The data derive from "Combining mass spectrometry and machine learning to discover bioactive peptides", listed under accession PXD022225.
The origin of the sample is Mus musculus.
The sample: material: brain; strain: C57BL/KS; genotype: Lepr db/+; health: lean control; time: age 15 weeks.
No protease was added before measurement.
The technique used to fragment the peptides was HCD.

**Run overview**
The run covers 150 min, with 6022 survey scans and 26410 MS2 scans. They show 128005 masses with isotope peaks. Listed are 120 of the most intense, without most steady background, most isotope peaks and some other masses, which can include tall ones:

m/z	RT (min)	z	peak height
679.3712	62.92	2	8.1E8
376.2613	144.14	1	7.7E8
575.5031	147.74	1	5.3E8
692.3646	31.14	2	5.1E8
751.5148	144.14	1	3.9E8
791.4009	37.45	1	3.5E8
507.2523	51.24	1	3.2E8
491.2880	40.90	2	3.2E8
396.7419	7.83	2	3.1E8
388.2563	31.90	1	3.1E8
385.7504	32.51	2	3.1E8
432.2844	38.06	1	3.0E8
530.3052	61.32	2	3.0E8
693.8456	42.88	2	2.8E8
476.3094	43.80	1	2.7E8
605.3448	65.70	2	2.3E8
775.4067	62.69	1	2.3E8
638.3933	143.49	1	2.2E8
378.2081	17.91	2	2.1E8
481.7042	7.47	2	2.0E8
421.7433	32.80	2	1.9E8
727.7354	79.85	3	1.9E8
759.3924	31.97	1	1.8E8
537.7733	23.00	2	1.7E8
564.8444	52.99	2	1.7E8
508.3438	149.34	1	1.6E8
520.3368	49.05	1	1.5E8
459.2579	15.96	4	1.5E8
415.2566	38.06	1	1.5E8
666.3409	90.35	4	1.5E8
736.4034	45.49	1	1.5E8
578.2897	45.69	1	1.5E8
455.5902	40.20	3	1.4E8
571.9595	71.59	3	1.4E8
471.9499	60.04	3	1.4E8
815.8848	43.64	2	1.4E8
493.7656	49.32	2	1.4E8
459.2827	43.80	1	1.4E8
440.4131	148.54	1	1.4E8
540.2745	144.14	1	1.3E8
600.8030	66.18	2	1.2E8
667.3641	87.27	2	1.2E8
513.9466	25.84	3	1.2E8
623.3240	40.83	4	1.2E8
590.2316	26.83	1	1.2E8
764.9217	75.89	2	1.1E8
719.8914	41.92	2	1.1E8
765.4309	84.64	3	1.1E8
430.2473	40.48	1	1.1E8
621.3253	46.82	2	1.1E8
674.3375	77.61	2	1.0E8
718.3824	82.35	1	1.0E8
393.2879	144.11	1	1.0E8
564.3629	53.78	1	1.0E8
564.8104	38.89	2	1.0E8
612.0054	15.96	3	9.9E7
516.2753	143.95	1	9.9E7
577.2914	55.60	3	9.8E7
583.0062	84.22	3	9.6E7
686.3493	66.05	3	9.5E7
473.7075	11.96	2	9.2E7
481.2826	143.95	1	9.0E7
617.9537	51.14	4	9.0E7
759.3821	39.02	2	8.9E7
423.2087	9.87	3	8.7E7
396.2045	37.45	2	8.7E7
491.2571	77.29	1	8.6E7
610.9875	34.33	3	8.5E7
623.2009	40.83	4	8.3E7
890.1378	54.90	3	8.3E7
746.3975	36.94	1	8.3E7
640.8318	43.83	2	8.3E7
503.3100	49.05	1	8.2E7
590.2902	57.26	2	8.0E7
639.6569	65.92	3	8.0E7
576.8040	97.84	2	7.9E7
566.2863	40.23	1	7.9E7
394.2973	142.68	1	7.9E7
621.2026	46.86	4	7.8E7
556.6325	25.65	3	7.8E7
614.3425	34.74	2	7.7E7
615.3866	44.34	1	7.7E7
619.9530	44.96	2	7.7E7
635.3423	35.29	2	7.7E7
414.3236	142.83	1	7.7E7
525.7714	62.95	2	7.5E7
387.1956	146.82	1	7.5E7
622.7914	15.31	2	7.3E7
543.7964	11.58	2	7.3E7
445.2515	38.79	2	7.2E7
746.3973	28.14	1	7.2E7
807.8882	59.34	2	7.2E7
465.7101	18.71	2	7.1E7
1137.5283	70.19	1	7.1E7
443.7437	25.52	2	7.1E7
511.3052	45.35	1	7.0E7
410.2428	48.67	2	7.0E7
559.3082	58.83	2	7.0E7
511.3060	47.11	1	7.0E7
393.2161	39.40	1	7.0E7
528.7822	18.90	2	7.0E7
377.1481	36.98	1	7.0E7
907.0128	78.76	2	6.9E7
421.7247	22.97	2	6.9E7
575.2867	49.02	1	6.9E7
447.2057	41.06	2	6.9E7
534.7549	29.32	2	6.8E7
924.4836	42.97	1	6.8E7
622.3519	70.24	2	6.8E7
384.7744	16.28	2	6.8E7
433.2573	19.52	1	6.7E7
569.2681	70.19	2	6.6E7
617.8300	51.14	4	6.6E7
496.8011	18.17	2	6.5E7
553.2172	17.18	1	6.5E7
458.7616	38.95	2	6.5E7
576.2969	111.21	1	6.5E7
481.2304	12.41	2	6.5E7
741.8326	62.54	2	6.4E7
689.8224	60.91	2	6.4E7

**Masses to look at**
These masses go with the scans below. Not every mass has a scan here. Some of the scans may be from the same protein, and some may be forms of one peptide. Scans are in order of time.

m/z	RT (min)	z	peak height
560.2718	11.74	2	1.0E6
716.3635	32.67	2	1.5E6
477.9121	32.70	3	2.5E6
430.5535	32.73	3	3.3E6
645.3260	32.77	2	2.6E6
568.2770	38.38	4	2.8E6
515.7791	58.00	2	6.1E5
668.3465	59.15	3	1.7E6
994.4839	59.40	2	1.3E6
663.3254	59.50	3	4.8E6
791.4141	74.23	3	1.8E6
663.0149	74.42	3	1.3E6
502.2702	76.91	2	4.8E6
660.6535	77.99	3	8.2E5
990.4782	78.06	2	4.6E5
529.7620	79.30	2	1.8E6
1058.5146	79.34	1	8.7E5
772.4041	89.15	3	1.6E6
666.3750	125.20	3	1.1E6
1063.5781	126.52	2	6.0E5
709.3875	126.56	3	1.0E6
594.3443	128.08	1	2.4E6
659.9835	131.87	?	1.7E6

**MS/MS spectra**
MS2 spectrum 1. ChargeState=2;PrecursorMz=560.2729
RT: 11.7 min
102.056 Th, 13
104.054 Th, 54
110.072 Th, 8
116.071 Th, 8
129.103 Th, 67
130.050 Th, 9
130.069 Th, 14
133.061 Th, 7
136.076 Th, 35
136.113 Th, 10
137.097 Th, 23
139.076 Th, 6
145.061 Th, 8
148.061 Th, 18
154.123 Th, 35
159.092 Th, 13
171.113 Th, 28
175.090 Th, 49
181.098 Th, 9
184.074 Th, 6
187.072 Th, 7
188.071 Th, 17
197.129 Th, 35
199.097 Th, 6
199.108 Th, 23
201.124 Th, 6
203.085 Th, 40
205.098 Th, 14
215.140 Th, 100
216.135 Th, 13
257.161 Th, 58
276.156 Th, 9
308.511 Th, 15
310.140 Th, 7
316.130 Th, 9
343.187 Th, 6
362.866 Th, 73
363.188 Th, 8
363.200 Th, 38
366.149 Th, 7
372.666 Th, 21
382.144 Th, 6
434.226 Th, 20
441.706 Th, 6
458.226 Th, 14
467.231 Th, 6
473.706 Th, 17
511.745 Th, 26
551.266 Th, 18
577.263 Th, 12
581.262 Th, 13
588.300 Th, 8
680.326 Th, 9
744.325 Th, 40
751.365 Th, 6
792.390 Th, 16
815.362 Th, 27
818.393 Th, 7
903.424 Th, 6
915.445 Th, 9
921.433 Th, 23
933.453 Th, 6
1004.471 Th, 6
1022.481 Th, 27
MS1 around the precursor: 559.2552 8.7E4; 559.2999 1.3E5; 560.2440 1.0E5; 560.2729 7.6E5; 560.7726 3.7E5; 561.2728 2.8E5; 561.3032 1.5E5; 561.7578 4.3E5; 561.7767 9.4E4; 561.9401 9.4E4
Best match: PTESKKDEW (near certain)
Protein: Microtubule-associated protein 2 (Map2, P20357)
Peak annotations: {"102.056": "Imm-E", "159.092": "Imm-W", "171.113": "a2", "181.098": "b2-H2O", "199.108": "b2", "205.098": "y1", "310.140": "b3-H2O", "316.130": "y2-H2O", "458.226": "b8^2", "511.745": "y8^2", "551.266": "precursor-H2O^2", "577.263": "y4", "792.390": "y6", "903.424": "y7-H2O", "915.445": "b8", "921.433": "y7", "1004.471": "y8-H2O", "1022.481": "y8"}

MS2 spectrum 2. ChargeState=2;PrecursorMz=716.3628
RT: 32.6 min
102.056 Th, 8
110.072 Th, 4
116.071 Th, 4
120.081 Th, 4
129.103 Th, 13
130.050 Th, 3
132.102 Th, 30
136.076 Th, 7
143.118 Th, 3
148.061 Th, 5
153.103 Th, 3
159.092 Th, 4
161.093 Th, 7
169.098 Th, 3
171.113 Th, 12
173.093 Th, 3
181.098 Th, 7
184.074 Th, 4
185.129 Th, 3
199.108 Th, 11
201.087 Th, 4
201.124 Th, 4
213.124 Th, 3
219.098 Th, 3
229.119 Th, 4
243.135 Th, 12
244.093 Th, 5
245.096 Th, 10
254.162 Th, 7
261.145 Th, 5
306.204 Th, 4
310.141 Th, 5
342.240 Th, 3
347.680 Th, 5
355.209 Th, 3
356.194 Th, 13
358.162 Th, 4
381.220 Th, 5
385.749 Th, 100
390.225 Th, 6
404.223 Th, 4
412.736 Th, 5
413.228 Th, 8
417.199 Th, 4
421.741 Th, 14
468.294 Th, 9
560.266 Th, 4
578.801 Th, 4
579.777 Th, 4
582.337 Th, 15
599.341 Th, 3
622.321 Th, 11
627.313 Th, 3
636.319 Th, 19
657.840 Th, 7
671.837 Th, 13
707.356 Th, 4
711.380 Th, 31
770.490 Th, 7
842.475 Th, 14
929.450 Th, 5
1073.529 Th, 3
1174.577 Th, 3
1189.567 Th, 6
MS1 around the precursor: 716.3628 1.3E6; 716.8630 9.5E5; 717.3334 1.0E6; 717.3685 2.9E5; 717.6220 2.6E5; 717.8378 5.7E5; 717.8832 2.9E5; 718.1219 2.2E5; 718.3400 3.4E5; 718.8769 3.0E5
Best match: PTESKKDEWGLAA (very likely)
Protein: Microtubule-associated protein 2 (Map2, P20357)
Peak annotations: {"102.056": "Imm-E", "159.092": "Imm-W", "161.093": "y2", "171.113": "a2", "181.098": "b2-H2O", "199.108": "b2", "310.141": "b3-H2O", "579.777": "b10^2", "627.313": "b11-H2O^2", "636.319": "b11^2", "671.837": "b12^2", "707.356": "precursor-H2O^2"}

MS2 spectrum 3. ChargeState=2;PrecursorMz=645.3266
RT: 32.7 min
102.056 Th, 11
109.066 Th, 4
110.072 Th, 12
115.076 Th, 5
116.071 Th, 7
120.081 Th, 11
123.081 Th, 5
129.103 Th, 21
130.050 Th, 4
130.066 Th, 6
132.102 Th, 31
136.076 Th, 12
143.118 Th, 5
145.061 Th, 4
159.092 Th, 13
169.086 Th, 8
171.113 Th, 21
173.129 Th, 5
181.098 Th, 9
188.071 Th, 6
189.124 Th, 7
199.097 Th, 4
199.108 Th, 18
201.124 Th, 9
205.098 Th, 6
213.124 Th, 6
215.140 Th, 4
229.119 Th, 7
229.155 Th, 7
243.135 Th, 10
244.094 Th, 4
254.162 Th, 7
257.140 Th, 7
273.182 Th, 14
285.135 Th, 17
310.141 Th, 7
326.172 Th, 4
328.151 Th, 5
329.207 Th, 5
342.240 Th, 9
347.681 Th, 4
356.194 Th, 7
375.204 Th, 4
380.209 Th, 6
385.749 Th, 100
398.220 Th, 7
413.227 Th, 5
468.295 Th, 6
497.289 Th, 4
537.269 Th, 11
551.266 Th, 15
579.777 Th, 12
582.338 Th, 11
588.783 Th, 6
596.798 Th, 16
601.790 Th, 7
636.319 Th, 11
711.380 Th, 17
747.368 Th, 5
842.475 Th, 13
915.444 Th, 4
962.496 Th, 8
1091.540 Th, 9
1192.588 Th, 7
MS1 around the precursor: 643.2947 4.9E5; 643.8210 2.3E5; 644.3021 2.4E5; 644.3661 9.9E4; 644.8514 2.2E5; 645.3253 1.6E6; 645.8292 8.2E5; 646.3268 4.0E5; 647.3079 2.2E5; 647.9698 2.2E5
Relative to scan 1, this peptide measures about 170.11 Da heavier. Shared peaks include scan 1's b2 and b8. Shifted by that mass: scan 1's y1 to 375.204 (y3 here), y4 to 747.368 (y6 here), y6 to 962.496 (y8 here), y7 to 1091.540 (y9 here), y8 to 1192.588 (y10 here).
Best match: PTESKKDEWGL (near certain)
Protein: Microtubule-associated protein 2 (Map2, P20357)
Peak annotations: {"102.056": "Imm-E", "132.102": "y1", "159.092": "Imm-W", "171.113": "a2", "181.098": "b2-H2O", "189.124": "y2", "199.108": "b2", "310.141": "b3-H2O", "328.151": "b3", "375.204": "y3", "537.269": "y9-H2O^2", "551.266": "b9^2", "579.777": "b10^2", "596.798": "y10^2", "636.319": "precursor-H2O^2", "747.368": "y6", "915.444": "b8", "962.496": "y8", "1091.540": "y9", "1192.588": "y10"}

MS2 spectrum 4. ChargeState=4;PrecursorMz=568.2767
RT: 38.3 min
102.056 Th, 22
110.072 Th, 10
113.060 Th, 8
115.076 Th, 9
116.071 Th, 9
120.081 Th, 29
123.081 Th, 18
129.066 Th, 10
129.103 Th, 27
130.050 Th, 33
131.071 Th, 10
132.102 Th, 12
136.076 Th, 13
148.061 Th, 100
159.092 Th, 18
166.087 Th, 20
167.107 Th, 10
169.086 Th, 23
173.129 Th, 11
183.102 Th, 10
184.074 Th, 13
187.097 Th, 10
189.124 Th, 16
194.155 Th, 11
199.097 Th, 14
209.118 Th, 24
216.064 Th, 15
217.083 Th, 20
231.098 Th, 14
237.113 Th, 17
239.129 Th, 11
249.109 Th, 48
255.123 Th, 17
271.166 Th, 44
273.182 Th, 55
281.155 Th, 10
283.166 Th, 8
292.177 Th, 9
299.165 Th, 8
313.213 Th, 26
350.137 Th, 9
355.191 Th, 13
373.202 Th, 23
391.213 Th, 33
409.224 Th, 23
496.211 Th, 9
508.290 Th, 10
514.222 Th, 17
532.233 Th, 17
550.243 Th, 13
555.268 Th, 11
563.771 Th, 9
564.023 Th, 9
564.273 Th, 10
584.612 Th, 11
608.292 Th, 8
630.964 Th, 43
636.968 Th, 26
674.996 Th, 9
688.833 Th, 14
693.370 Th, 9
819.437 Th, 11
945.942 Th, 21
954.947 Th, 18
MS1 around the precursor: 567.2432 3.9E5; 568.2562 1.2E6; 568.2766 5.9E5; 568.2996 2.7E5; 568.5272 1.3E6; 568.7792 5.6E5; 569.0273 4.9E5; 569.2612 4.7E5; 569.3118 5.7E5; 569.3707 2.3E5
Best match: (+42.01)-ADERKDEGKAPHWTSASLTE (very likely)
Protein: Microtubule-associated protein 2 (Map2, P20357)
Peak annotations: {"102.056": "Imm-E", "110.072": "Imm-H", "130.050": "y1-H2O", "148.061": "y1", "159.092": "Imm-W", "231.098": "y2-H2O", "249.109": "y2", "496.211": "b4-H2O", "514.222": "b4", "555.268": "b14^3", "563.771": "precursor-H2O^4", "564.023": "precursor-NH3^4", "564.273": "precursor-NH3^4 isotope", "636.968": "b17^3", "688.833": "b12^2", "945.942": "b17-H2O^2", "954.947": "b17^2"}

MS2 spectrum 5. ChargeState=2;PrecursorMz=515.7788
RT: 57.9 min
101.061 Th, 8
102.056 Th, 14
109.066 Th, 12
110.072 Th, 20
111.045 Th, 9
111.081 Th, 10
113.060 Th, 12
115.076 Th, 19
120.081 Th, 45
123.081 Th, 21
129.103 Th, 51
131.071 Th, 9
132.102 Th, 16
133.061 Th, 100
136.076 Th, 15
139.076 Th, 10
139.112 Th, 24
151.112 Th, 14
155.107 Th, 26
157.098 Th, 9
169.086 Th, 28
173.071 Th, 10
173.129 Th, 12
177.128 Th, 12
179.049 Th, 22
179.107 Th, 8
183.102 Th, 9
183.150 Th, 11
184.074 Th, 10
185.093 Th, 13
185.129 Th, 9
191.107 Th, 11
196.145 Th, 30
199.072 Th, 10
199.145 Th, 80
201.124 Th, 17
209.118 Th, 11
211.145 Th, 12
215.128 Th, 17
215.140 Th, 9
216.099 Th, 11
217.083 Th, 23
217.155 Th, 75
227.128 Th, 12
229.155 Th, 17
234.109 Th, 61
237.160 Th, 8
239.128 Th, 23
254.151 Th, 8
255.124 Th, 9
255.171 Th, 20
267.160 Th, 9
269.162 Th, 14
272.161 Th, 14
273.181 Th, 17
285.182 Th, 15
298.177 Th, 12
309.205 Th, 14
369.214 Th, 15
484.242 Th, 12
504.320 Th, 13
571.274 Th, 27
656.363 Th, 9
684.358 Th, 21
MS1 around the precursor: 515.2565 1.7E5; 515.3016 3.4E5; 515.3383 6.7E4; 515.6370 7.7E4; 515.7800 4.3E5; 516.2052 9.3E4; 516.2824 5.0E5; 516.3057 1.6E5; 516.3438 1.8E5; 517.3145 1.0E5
Best match: SPLASDILTN (near certain)
Protein: Microtubule-associated protein 2 (Map2, P20357)
Peak annotations: {"133.061": "y1", "157.098": "a2", "185.093": "b2", "216.099": "y2-H2O", "217.083": "y2-NH3", "234.109": "y2", "254.151": "internal-LAS-H2O", "272.161": "internal-LAS", "298.177": "b3", "369.214": "b4", "484.242": "internal-PLASD", "571.274": "b6", "656.363": "a7", "684.358": "b7"}

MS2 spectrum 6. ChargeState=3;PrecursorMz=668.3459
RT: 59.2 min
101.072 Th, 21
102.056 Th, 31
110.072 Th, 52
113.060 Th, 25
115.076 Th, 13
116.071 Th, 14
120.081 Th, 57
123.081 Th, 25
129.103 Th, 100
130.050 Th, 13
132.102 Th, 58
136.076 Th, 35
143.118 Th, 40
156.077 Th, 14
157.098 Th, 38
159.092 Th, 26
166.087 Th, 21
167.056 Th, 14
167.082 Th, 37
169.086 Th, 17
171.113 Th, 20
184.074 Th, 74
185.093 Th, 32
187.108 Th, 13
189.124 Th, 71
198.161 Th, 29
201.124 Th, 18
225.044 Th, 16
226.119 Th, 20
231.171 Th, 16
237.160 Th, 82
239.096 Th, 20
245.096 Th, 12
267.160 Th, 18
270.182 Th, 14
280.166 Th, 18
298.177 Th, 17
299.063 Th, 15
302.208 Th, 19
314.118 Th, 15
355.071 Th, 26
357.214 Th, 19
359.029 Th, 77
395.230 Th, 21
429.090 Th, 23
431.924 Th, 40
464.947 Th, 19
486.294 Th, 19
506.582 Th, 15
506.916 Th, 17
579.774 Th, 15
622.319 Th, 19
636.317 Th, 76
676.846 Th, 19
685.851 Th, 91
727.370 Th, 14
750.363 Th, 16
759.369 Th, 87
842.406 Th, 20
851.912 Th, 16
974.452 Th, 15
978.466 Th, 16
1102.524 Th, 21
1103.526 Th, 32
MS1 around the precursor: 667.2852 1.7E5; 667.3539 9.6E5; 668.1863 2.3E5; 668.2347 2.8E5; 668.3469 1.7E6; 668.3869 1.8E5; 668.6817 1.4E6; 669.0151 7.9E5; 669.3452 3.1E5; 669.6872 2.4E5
Best match: EDRKQSTEPSIVM(+15.99)PSIGL (very likely)
Protein: Microtubule-associated protein 2 (Map2, P20357)
Peak annotations: {"101.072": "Imm-Q", "102.056": "a1", "132.102": "y1", "171.113": "y2-H2O", "189.124": "y2", "280.166": "internal-PSI-H2O", "298.177": "internal-PSI", "302.208": "y3", "486.294": "y5", "579.774": "b10^2", "636.317": "b11^2", "676.846": "b12-H2O^2", "685.851": "b12^2", "750.363": "b13-H2O^2", "759.369": "b13^2", "842.406": "b15-H2O^2", "974.452": "b8"}

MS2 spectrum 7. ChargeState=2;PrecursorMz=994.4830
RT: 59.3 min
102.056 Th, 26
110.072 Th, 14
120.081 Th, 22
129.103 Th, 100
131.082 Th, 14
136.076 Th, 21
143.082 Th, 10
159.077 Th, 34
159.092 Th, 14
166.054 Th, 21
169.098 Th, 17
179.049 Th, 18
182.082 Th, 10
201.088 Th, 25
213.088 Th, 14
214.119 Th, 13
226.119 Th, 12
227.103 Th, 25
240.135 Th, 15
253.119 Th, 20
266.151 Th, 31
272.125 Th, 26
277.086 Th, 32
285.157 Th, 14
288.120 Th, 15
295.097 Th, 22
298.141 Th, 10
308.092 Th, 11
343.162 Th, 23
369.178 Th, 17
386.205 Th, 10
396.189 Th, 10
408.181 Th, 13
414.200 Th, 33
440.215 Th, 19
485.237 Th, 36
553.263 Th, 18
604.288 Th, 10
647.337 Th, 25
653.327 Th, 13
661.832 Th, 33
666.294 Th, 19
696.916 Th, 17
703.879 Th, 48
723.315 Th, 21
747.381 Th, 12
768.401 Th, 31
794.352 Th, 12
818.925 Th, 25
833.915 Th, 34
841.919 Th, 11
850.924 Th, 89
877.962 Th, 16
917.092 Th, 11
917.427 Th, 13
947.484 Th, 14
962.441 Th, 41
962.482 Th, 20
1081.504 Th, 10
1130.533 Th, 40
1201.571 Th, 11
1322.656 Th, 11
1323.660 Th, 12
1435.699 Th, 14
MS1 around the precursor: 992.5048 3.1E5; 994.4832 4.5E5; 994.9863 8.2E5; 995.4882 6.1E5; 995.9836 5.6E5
Best match: SAEPPAPKEPKDWFIEM(+15.99) (very likely)
Protein: Microtubule-associated protein 2 (Map2, P20357)
Peak annotations: {"102.056": "Imm-E", "120.081": "Imm-F", "131.082": "a2", "159.077": "b2", "159.092": "Imm-W", "166.054": "y1", "266.151": "internal-PPA", "277.086": "y2-H2O", "288.120": "b3", "295.097": "y2", "298.141": "internal-AEP", "408.181": "y3", "553.263": "b6", "723.315": "y5-H2O", "818.925": "y14-CH4SO^2", "841.919": "y14-H2O^2", "850.924": "y14^2", "962.482": "precursor-CH4SO^2", "1081.504": "y8", "1435.699": "y11"}

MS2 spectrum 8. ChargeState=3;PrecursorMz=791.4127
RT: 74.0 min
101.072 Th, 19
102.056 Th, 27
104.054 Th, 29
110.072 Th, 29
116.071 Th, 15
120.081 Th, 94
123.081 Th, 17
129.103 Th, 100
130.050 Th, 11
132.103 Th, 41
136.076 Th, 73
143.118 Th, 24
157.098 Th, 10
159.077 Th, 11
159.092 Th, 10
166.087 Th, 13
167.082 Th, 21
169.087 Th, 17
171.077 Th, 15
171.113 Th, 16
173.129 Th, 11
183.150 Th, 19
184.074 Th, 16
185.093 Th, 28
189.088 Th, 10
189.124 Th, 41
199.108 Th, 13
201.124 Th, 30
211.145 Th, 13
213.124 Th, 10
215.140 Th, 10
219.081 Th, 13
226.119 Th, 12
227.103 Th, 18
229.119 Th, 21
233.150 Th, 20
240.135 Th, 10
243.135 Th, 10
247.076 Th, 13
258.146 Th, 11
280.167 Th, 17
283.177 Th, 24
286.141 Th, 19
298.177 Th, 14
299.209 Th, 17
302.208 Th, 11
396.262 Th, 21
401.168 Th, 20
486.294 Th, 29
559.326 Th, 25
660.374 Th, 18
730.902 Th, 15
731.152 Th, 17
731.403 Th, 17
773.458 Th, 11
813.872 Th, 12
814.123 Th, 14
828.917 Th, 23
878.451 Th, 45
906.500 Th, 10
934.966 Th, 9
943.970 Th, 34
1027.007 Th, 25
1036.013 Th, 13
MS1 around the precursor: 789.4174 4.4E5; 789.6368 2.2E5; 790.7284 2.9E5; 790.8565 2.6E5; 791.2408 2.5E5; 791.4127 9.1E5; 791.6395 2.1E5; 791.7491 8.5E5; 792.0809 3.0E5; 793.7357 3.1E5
Against scan 6, the neutral mass is about 369.20 Da heavier. Shared peaks include scan 6's y1, y2, y3 and y5. Moved by the same mass, divided by the ion's charge: scan 6's b13^2 to 943.970 (b17^2 here).
Best match: GTNLEDRKQSTEPSIVMPSIGL (very likely)
Protein: Microtubule-associated protein 2 (Map2, P20357)
Peak annotations: {"101.072": "Imm-Q", "102.056": "Imm-E", "104.054": "Imm-M", "132.103": "y1", "159.077": "b2", "171.113": "y2-H2O", "189.124": "y2", "240.135": "internal-SIG-H2O", "258.146": "internal-SIG", "280.167": "internal-PSI-H2O", "298.177": "internal-PSI", "302.208": "y3", "486.294": "y5", "828.917": "b15^2", "878.451": "b16^2", "934.966": "b17-H2O^2", "943.970": "b17^2", "1027.007": "b19-H2O^2", "1036.013": "b19^2"}

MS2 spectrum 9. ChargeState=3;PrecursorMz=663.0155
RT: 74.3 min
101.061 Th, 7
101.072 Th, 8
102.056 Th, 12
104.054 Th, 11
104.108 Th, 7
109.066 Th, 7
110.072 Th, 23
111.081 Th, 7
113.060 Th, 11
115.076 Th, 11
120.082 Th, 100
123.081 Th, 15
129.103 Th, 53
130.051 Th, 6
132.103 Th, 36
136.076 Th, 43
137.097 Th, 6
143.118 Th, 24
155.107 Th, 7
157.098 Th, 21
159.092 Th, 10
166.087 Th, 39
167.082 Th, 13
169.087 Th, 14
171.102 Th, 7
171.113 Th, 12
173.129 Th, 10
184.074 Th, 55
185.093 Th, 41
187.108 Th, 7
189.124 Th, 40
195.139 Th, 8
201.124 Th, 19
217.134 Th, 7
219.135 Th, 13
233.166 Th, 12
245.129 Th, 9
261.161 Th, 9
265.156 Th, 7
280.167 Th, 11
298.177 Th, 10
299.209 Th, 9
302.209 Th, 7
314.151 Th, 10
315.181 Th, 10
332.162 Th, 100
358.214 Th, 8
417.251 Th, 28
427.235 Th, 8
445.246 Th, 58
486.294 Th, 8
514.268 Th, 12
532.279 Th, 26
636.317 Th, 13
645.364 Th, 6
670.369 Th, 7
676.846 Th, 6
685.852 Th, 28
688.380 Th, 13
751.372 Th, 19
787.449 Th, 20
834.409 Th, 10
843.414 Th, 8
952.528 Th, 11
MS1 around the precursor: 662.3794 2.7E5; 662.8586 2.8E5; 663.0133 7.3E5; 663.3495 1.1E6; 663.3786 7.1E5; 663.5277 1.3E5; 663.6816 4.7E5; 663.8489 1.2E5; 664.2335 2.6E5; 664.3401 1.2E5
Relative to scan 6, this peptide measures about 15.99 Da lighter. Shared peaks include that scan's b11^2, b12^2, y1, y2, y3 and y5. Shifted by that mass, divided by the ion's charge: scan 6's b13^2 to 751.372.
Best match: EDRKQSTEPSIVMPSIGL (very likely)
Protein: Microtubule-associated protein 2 (Map2, P20357)
Peak annotations: {"101.072": "Imm-Q", "102.056": "a1", "104.054": "Imm-M", "132.103": "y1", "171.113": "y2-H2O", "189.124": "y2", "302.209": "y3", "486.294": "y5", "636.317": "b11^2", "676.846": "b12-H2O^2", "685.852": "b12^2", "751.372": "b13^2", "834.409": "b15-H2O^2", "843.414": "b15^2"}

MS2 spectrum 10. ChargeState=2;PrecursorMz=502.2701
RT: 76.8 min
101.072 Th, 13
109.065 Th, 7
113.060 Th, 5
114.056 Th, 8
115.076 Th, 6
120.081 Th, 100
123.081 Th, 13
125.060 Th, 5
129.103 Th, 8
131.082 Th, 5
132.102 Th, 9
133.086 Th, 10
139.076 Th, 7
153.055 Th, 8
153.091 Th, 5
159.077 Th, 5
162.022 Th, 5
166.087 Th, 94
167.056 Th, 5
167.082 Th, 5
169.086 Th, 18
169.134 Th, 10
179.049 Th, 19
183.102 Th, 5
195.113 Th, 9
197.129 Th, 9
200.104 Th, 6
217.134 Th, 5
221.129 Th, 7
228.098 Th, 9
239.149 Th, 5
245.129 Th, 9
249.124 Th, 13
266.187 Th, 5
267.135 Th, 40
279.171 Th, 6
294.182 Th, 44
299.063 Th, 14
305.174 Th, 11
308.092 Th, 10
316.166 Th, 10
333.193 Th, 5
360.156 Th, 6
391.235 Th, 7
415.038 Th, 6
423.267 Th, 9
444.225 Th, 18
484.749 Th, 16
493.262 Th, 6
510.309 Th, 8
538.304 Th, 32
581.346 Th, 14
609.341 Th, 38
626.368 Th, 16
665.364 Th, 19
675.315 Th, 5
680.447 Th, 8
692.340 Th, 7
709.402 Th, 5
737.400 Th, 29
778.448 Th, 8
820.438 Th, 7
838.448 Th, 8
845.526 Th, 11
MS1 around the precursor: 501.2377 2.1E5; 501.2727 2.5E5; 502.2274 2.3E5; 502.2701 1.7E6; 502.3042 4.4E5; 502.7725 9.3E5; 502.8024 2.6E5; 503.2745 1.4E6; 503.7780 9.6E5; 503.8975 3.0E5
Best match: PPVPFAQTF (near certain)
Protein: Microtubule-associated protein 2 (Map2, P20357)
Peak annotations: {"101.072": "Imm-Q", "120.081": "Imm-F", "166.087": "y1", "169.134": "internal-PV-CO", "195.113": "b2", "197.129": "internal-PV", "200.104": "internal-AQ", "217.134": "internal-PF-CO", "245.129": "internal-PF", "249.124": "y2-H2O", "266.187": "a3", "267.135": "y2", "294.182": "b3", "316.166": "internal-PFA", "391.235": "b4", "444.225": "internal-PFAQ", "493.262": "precursor-H2O^2", "510.309": "a5", "538.304": "b5", "581.346": "a6", "609.341": "b6", "692.340": "y6-H2O", "709.402": "a7", "737.400": "b7", "820.438": "b8-H2O", "838.448": "b8"}

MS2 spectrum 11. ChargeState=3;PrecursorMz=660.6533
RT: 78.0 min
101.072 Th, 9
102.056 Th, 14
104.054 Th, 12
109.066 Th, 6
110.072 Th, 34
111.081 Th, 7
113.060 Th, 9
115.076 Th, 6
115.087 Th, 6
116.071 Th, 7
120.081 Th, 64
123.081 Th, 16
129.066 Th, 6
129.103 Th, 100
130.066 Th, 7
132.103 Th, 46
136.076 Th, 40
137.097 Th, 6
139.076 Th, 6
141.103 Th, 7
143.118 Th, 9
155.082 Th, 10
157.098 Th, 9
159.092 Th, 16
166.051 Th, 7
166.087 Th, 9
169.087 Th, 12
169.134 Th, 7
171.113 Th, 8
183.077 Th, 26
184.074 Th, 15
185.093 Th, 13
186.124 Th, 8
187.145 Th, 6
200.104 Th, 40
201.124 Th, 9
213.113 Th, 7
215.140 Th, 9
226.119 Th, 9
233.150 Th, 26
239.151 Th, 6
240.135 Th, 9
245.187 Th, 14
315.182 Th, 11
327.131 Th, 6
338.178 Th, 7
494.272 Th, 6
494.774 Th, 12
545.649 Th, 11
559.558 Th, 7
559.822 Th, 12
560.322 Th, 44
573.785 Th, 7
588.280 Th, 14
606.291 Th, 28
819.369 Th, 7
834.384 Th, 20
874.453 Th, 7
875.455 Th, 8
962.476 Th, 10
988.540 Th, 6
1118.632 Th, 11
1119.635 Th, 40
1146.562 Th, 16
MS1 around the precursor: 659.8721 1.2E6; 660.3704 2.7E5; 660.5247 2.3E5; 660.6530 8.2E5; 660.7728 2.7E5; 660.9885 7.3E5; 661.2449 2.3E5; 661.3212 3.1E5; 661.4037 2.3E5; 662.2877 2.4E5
Best match: KQFDSPMPSPFHGGSFTL (very likely)
Protein: Microtubule-associated protein 2 (Map2, P20357)
Peak annotations: {"101.072": "Imm-Q", "104.054": "Imm-M", "110.072": "Imm-H", "120.081": "Imm-F", "132.103": "y1", "215.140": "y2-H2O", "233.150": "y2", "239.151": "b2-H2O", "240.135": "b2-NH3", "573.785": "y11^2", "588.280": "b5-H2O", "606.291": "b5", "834.384": "b7", "962.476": "y9", "1146.562": "y11"}

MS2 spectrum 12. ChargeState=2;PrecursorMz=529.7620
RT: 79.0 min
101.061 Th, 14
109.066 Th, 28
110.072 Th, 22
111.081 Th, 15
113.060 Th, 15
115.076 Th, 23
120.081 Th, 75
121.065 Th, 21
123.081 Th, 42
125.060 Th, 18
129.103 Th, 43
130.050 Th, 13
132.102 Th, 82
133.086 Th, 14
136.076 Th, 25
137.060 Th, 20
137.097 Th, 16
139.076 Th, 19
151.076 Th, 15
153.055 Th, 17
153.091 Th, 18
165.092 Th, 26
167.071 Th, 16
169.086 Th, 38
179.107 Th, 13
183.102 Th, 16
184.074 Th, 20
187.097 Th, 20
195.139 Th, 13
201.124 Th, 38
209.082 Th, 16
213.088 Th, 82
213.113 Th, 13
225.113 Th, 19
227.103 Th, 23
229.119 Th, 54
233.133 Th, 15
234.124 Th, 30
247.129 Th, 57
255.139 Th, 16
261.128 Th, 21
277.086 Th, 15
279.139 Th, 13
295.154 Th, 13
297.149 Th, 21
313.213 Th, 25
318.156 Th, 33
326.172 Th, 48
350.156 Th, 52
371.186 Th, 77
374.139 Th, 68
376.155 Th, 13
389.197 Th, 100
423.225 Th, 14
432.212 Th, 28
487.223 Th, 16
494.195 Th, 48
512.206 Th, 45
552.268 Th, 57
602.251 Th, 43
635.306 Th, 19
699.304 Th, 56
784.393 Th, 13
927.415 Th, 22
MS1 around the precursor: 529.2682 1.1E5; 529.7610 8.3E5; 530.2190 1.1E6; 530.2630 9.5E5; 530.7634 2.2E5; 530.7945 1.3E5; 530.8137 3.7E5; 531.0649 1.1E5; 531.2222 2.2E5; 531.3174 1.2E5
Best match: PDLPEM(+15.99)LDL (near certain)
Protein: Microtubule-associated protein 2 (Map2, P20357)
Peak annotations: {"132.102": "y1", "213.088": "b2", "229.119": "y2-H2O", "247.129": "y2", "326.172": "b3", "374.139": "internal-PEM(+15.99)", "376.155": "internal-M(+15.99)LD", "423.225": "b4", "487.223": "internal-LPEM(+15.99)", "552.268": "b5", "602.251": "internal-PEM(+15.99)LD", "635.306": "b6-CH4SO", "699.304": "b6", "927.415": "b8"}

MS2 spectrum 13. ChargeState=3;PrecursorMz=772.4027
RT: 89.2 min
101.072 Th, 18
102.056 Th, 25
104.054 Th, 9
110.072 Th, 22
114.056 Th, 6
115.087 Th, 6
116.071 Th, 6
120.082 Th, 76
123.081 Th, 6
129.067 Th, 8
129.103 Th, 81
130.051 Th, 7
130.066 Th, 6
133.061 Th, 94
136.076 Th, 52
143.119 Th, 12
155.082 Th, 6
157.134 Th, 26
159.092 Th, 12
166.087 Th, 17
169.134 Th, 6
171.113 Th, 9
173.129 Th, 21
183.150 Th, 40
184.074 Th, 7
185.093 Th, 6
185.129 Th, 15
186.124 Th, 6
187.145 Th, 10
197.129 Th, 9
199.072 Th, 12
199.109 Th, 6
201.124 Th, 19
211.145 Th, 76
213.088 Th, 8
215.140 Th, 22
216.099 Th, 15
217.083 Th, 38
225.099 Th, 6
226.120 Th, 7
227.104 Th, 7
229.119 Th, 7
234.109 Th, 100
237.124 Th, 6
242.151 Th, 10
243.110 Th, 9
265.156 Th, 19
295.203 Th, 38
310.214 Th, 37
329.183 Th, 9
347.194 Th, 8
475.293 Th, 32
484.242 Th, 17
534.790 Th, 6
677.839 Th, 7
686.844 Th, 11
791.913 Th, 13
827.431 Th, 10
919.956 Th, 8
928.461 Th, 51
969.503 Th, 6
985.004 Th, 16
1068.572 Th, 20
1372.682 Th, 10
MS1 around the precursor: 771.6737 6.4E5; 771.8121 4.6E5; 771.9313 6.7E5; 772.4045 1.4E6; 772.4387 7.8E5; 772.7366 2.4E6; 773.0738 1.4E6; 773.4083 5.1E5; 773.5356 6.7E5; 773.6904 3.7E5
Best match: ALGFNFGRGHDLSPLASDILTN (very likely)
Protein: Microtubule-associated protein 2 (Map2, P20357)
Peak annotations: {"110.072": "Imm-H", "120.082": "Imm-F", "133.061": "y1", "143.119": "internal-LG-CO", "157.134": "a2", "171.113": "internal-LG", "173.129": "internal-LS-CO", "183.150": "internal-PL-CO", "185.093": "internal-SP", "185.129": "b2", "187.145": "internal-LT-CO", "197.129": "internal-LT-H2O", "201.124": "internal-LS", "211.145": "internal-PL", "215.140": "internal-LT", "216.099": "y2-H2O", "217.083": "y2-NH3", "229.119": "internal-DL", "234.109": "y2", "242.151": "b3", "329.183": "y3-H2O", "347.194": "y3", "484.242": "internal-PLASD", "677.839": "b13-H2O^2", "686.844": "b13^2", "791.913": "b15^2", "827.431": "b16^2", "919.956": "b18-NH3^2", "928.461": "b18^2", "985.004": "b19^2", "1372.682": "b13"}

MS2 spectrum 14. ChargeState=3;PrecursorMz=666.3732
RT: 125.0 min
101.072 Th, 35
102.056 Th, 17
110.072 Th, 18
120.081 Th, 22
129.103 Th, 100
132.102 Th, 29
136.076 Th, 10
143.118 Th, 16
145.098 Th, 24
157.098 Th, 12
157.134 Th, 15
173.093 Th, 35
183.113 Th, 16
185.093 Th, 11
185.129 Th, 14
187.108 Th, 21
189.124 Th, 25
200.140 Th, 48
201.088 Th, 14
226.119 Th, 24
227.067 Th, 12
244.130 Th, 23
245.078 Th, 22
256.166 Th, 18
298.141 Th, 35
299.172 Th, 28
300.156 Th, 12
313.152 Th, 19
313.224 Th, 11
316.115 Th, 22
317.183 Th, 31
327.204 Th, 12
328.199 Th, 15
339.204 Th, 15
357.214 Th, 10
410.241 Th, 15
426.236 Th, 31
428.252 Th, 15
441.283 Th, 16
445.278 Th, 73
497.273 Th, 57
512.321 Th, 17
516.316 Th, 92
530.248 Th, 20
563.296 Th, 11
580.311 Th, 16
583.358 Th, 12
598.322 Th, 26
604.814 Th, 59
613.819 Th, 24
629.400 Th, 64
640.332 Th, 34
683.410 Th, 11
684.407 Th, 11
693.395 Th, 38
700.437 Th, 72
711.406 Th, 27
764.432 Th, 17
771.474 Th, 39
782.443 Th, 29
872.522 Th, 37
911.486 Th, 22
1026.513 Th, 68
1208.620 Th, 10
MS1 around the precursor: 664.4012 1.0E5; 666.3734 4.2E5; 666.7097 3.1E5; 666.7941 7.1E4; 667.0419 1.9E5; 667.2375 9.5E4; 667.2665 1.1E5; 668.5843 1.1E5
Best match: SPQLATLAEDVTAALAKQGL (near certain)
Protein: Microtubule-associated protein 2 (Map2, P20357)
Peak annotations: {"101.072": "Imm-Q", "102.056": "Imm-E", "132.102": "y1", "145.098": "internal-AT-CO", "157.098": "a2", "157.134": "internal-LA-CO", "173.093": "internal-AT", "185.093": "b2", "185.129": "internal-LA", "189.124": "y2", "200.140": "internal-AK", "201.088": "internal-AE", "226.119": "internal-PQ", "227.067": "internal-ED-H2O", "244.130": "internal-TAA", "245.078": "internal-ED", "256.166": "internal-AAL", "299.172": "y3-H2O", "300.156": "y3-NH3", "313.152": "b3", "313.224": "internal-LAK", "316.115": "internal-AED", "317.183": "y3", "327.204": "internal-AALA", "328.199": "internal-AKQ", "339.204": "internal-PQL", "357.214": "internal-ATLA", "410.241": "internal-PQLA", "426.236": "b4", "428.252": "y4-NH3", "441.283": "internal-LAKQ", "445.278": "y4", "497.273": "b5", "516.316": "y5", "580.311": "b6-H2O", "598.322": "b6", "629.400": "y6", "683.410": "y7-NH3", "693.395": "b7-H2O", "700.437": "y7", "711.406": "b7", "764.432": "b8-H2O", "771.474": "y8", "782.443": "b8", "872.522": "y9", "911.486": "b9", "1026.513": "b10", "1208.620": "b12-H2O"}

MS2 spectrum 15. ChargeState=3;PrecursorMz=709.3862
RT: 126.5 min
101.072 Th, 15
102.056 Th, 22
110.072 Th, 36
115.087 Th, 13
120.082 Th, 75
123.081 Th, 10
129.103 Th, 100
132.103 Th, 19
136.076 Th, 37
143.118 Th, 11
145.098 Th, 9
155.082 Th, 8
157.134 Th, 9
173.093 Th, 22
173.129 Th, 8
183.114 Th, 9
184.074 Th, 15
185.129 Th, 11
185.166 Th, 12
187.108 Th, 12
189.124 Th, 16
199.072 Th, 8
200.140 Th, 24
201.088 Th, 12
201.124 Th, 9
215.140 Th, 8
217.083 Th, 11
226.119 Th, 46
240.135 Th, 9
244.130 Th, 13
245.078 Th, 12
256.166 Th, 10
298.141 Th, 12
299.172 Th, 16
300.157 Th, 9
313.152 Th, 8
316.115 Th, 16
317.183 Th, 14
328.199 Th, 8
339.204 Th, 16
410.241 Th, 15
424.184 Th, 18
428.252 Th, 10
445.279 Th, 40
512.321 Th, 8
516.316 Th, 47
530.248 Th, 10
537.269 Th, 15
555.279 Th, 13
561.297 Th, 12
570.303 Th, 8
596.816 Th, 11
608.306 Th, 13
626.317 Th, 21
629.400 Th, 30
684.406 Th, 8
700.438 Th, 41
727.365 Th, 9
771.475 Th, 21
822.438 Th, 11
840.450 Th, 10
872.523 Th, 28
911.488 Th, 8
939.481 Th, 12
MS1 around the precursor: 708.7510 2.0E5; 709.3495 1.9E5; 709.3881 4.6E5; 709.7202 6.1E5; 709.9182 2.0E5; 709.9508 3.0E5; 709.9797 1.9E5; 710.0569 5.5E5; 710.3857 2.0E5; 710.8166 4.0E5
Compared with scan 14, the neutral mass is about 129.04 Da heavier. Shared peaks include scan 14's y2, y3, y4, y5, y6, y7, y8 and y9. Moved by the same mass: scan 14's b4 to 555.279 (b5 here), b5 to 626.317 (b6 here), b6 to 727.365 (b7 here), b7 to 840.450 (b8 here), b8 to 911.488 (b9 here).
Best match: ESPQLATLAEDVTAALAKQGL (near certain)
Protein: Microtubule-associated protein 2 (Map2, P20357)
Peak annotations: {"101.072": "Imm-Q", "102.056": "a1", "132.103": "y1", "189.124": "y2", "199.072": "b2-H2O", "217.083": "b2", "226.119": "internal-TAA-H2O", "244.130": "internal-TAA", "256.166": "internal-AAL", "299.172": "y3-H2O", "300.157": "y3-NH3", "313.152": "internal-SPQ", "316.115": "internal-AED", "317.183": "y3", "328.199": "internal-AKQ", "339.204": "internal-PQL", "410.241": "internal-PQLA", "424.184": "b4-H2O", "428.252": "y4-NH3", "445.279": "y4", "516.316": "y5", "537.269": "b5-H2O", "555.279": "b5", "608.306": "b6-H2O", "626.317": "b6", "629.400": "y6", "700.438": "y7", "727.365": "b7", "771.475": "y8", "822.438": "b8-H2O", "840.450": "b8", "872.523": "y9", "911.488": "b9"}

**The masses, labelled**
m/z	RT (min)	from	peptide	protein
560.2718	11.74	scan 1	PTESKKDEW	Map2
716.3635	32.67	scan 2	PTESKKDEWGLAA	Map2
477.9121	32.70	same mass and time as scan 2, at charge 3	PTESKKDEWGLAA	Map2
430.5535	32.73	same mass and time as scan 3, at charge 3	PTESKKDEWGL	Map2
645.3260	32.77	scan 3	PTESKKDEWGL	Map2
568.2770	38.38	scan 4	(+42.01)-ADERKDEGKAPHWTSASLTE	Map2
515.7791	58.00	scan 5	SPLASDILTN	Map2
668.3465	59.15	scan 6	EDRKQSTEPSIVM(+15.99)PSIGL	Map2
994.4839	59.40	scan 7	SAEPPAPKEPKDWFIEM(+15.99)	Map2
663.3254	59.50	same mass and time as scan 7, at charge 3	SAEPPAPKEPKDWFIEM(+15.99)	Map2
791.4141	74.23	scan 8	GTNLEDRKQSTEPSIVMPSIGL	Map2
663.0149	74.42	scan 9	EDRKQSTEPSIVMPSIGL	Map2
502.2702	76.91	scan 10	PPVPFAQTF	Map2
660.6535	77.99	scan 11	KQFDSPMPSPFHGGSFTL	Map2
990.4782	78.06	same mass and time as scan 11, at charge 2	KQFDSPMPSPFHGGSFTL	Map2
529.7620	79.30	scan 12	PDLPEM(+15.99)LDL	Map2
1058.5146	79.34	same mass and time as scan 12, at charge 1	PDLPEM(+15.99)LDL	Map2
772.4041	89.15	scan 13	ALGFNFGRGHDLSPLASDILTN	Map2
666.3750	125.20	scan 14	SPQLATLAEDVTAALAKQGL	Map2
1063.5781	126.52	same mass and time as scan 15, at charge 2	ESPQLATLAEDVTAALAKQGL	Map2
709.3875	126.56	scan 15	ESPQLATLAEDVTAALAKQGL	Map2
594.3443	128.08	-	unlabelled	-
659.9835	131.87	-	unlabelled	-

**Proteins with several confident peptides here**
- Scans 1, 2, 3, 4, 5, 6, 7, 8, 9, 10, 11, 12, 13, 14 and 15: 14 peptides of Microtubule-associated protein 2 (Map2, P20357). These scans cover residues 2-21, 220-280, 305-322, 714-735, 806-814 and 1808-1828 of its 1828 residues.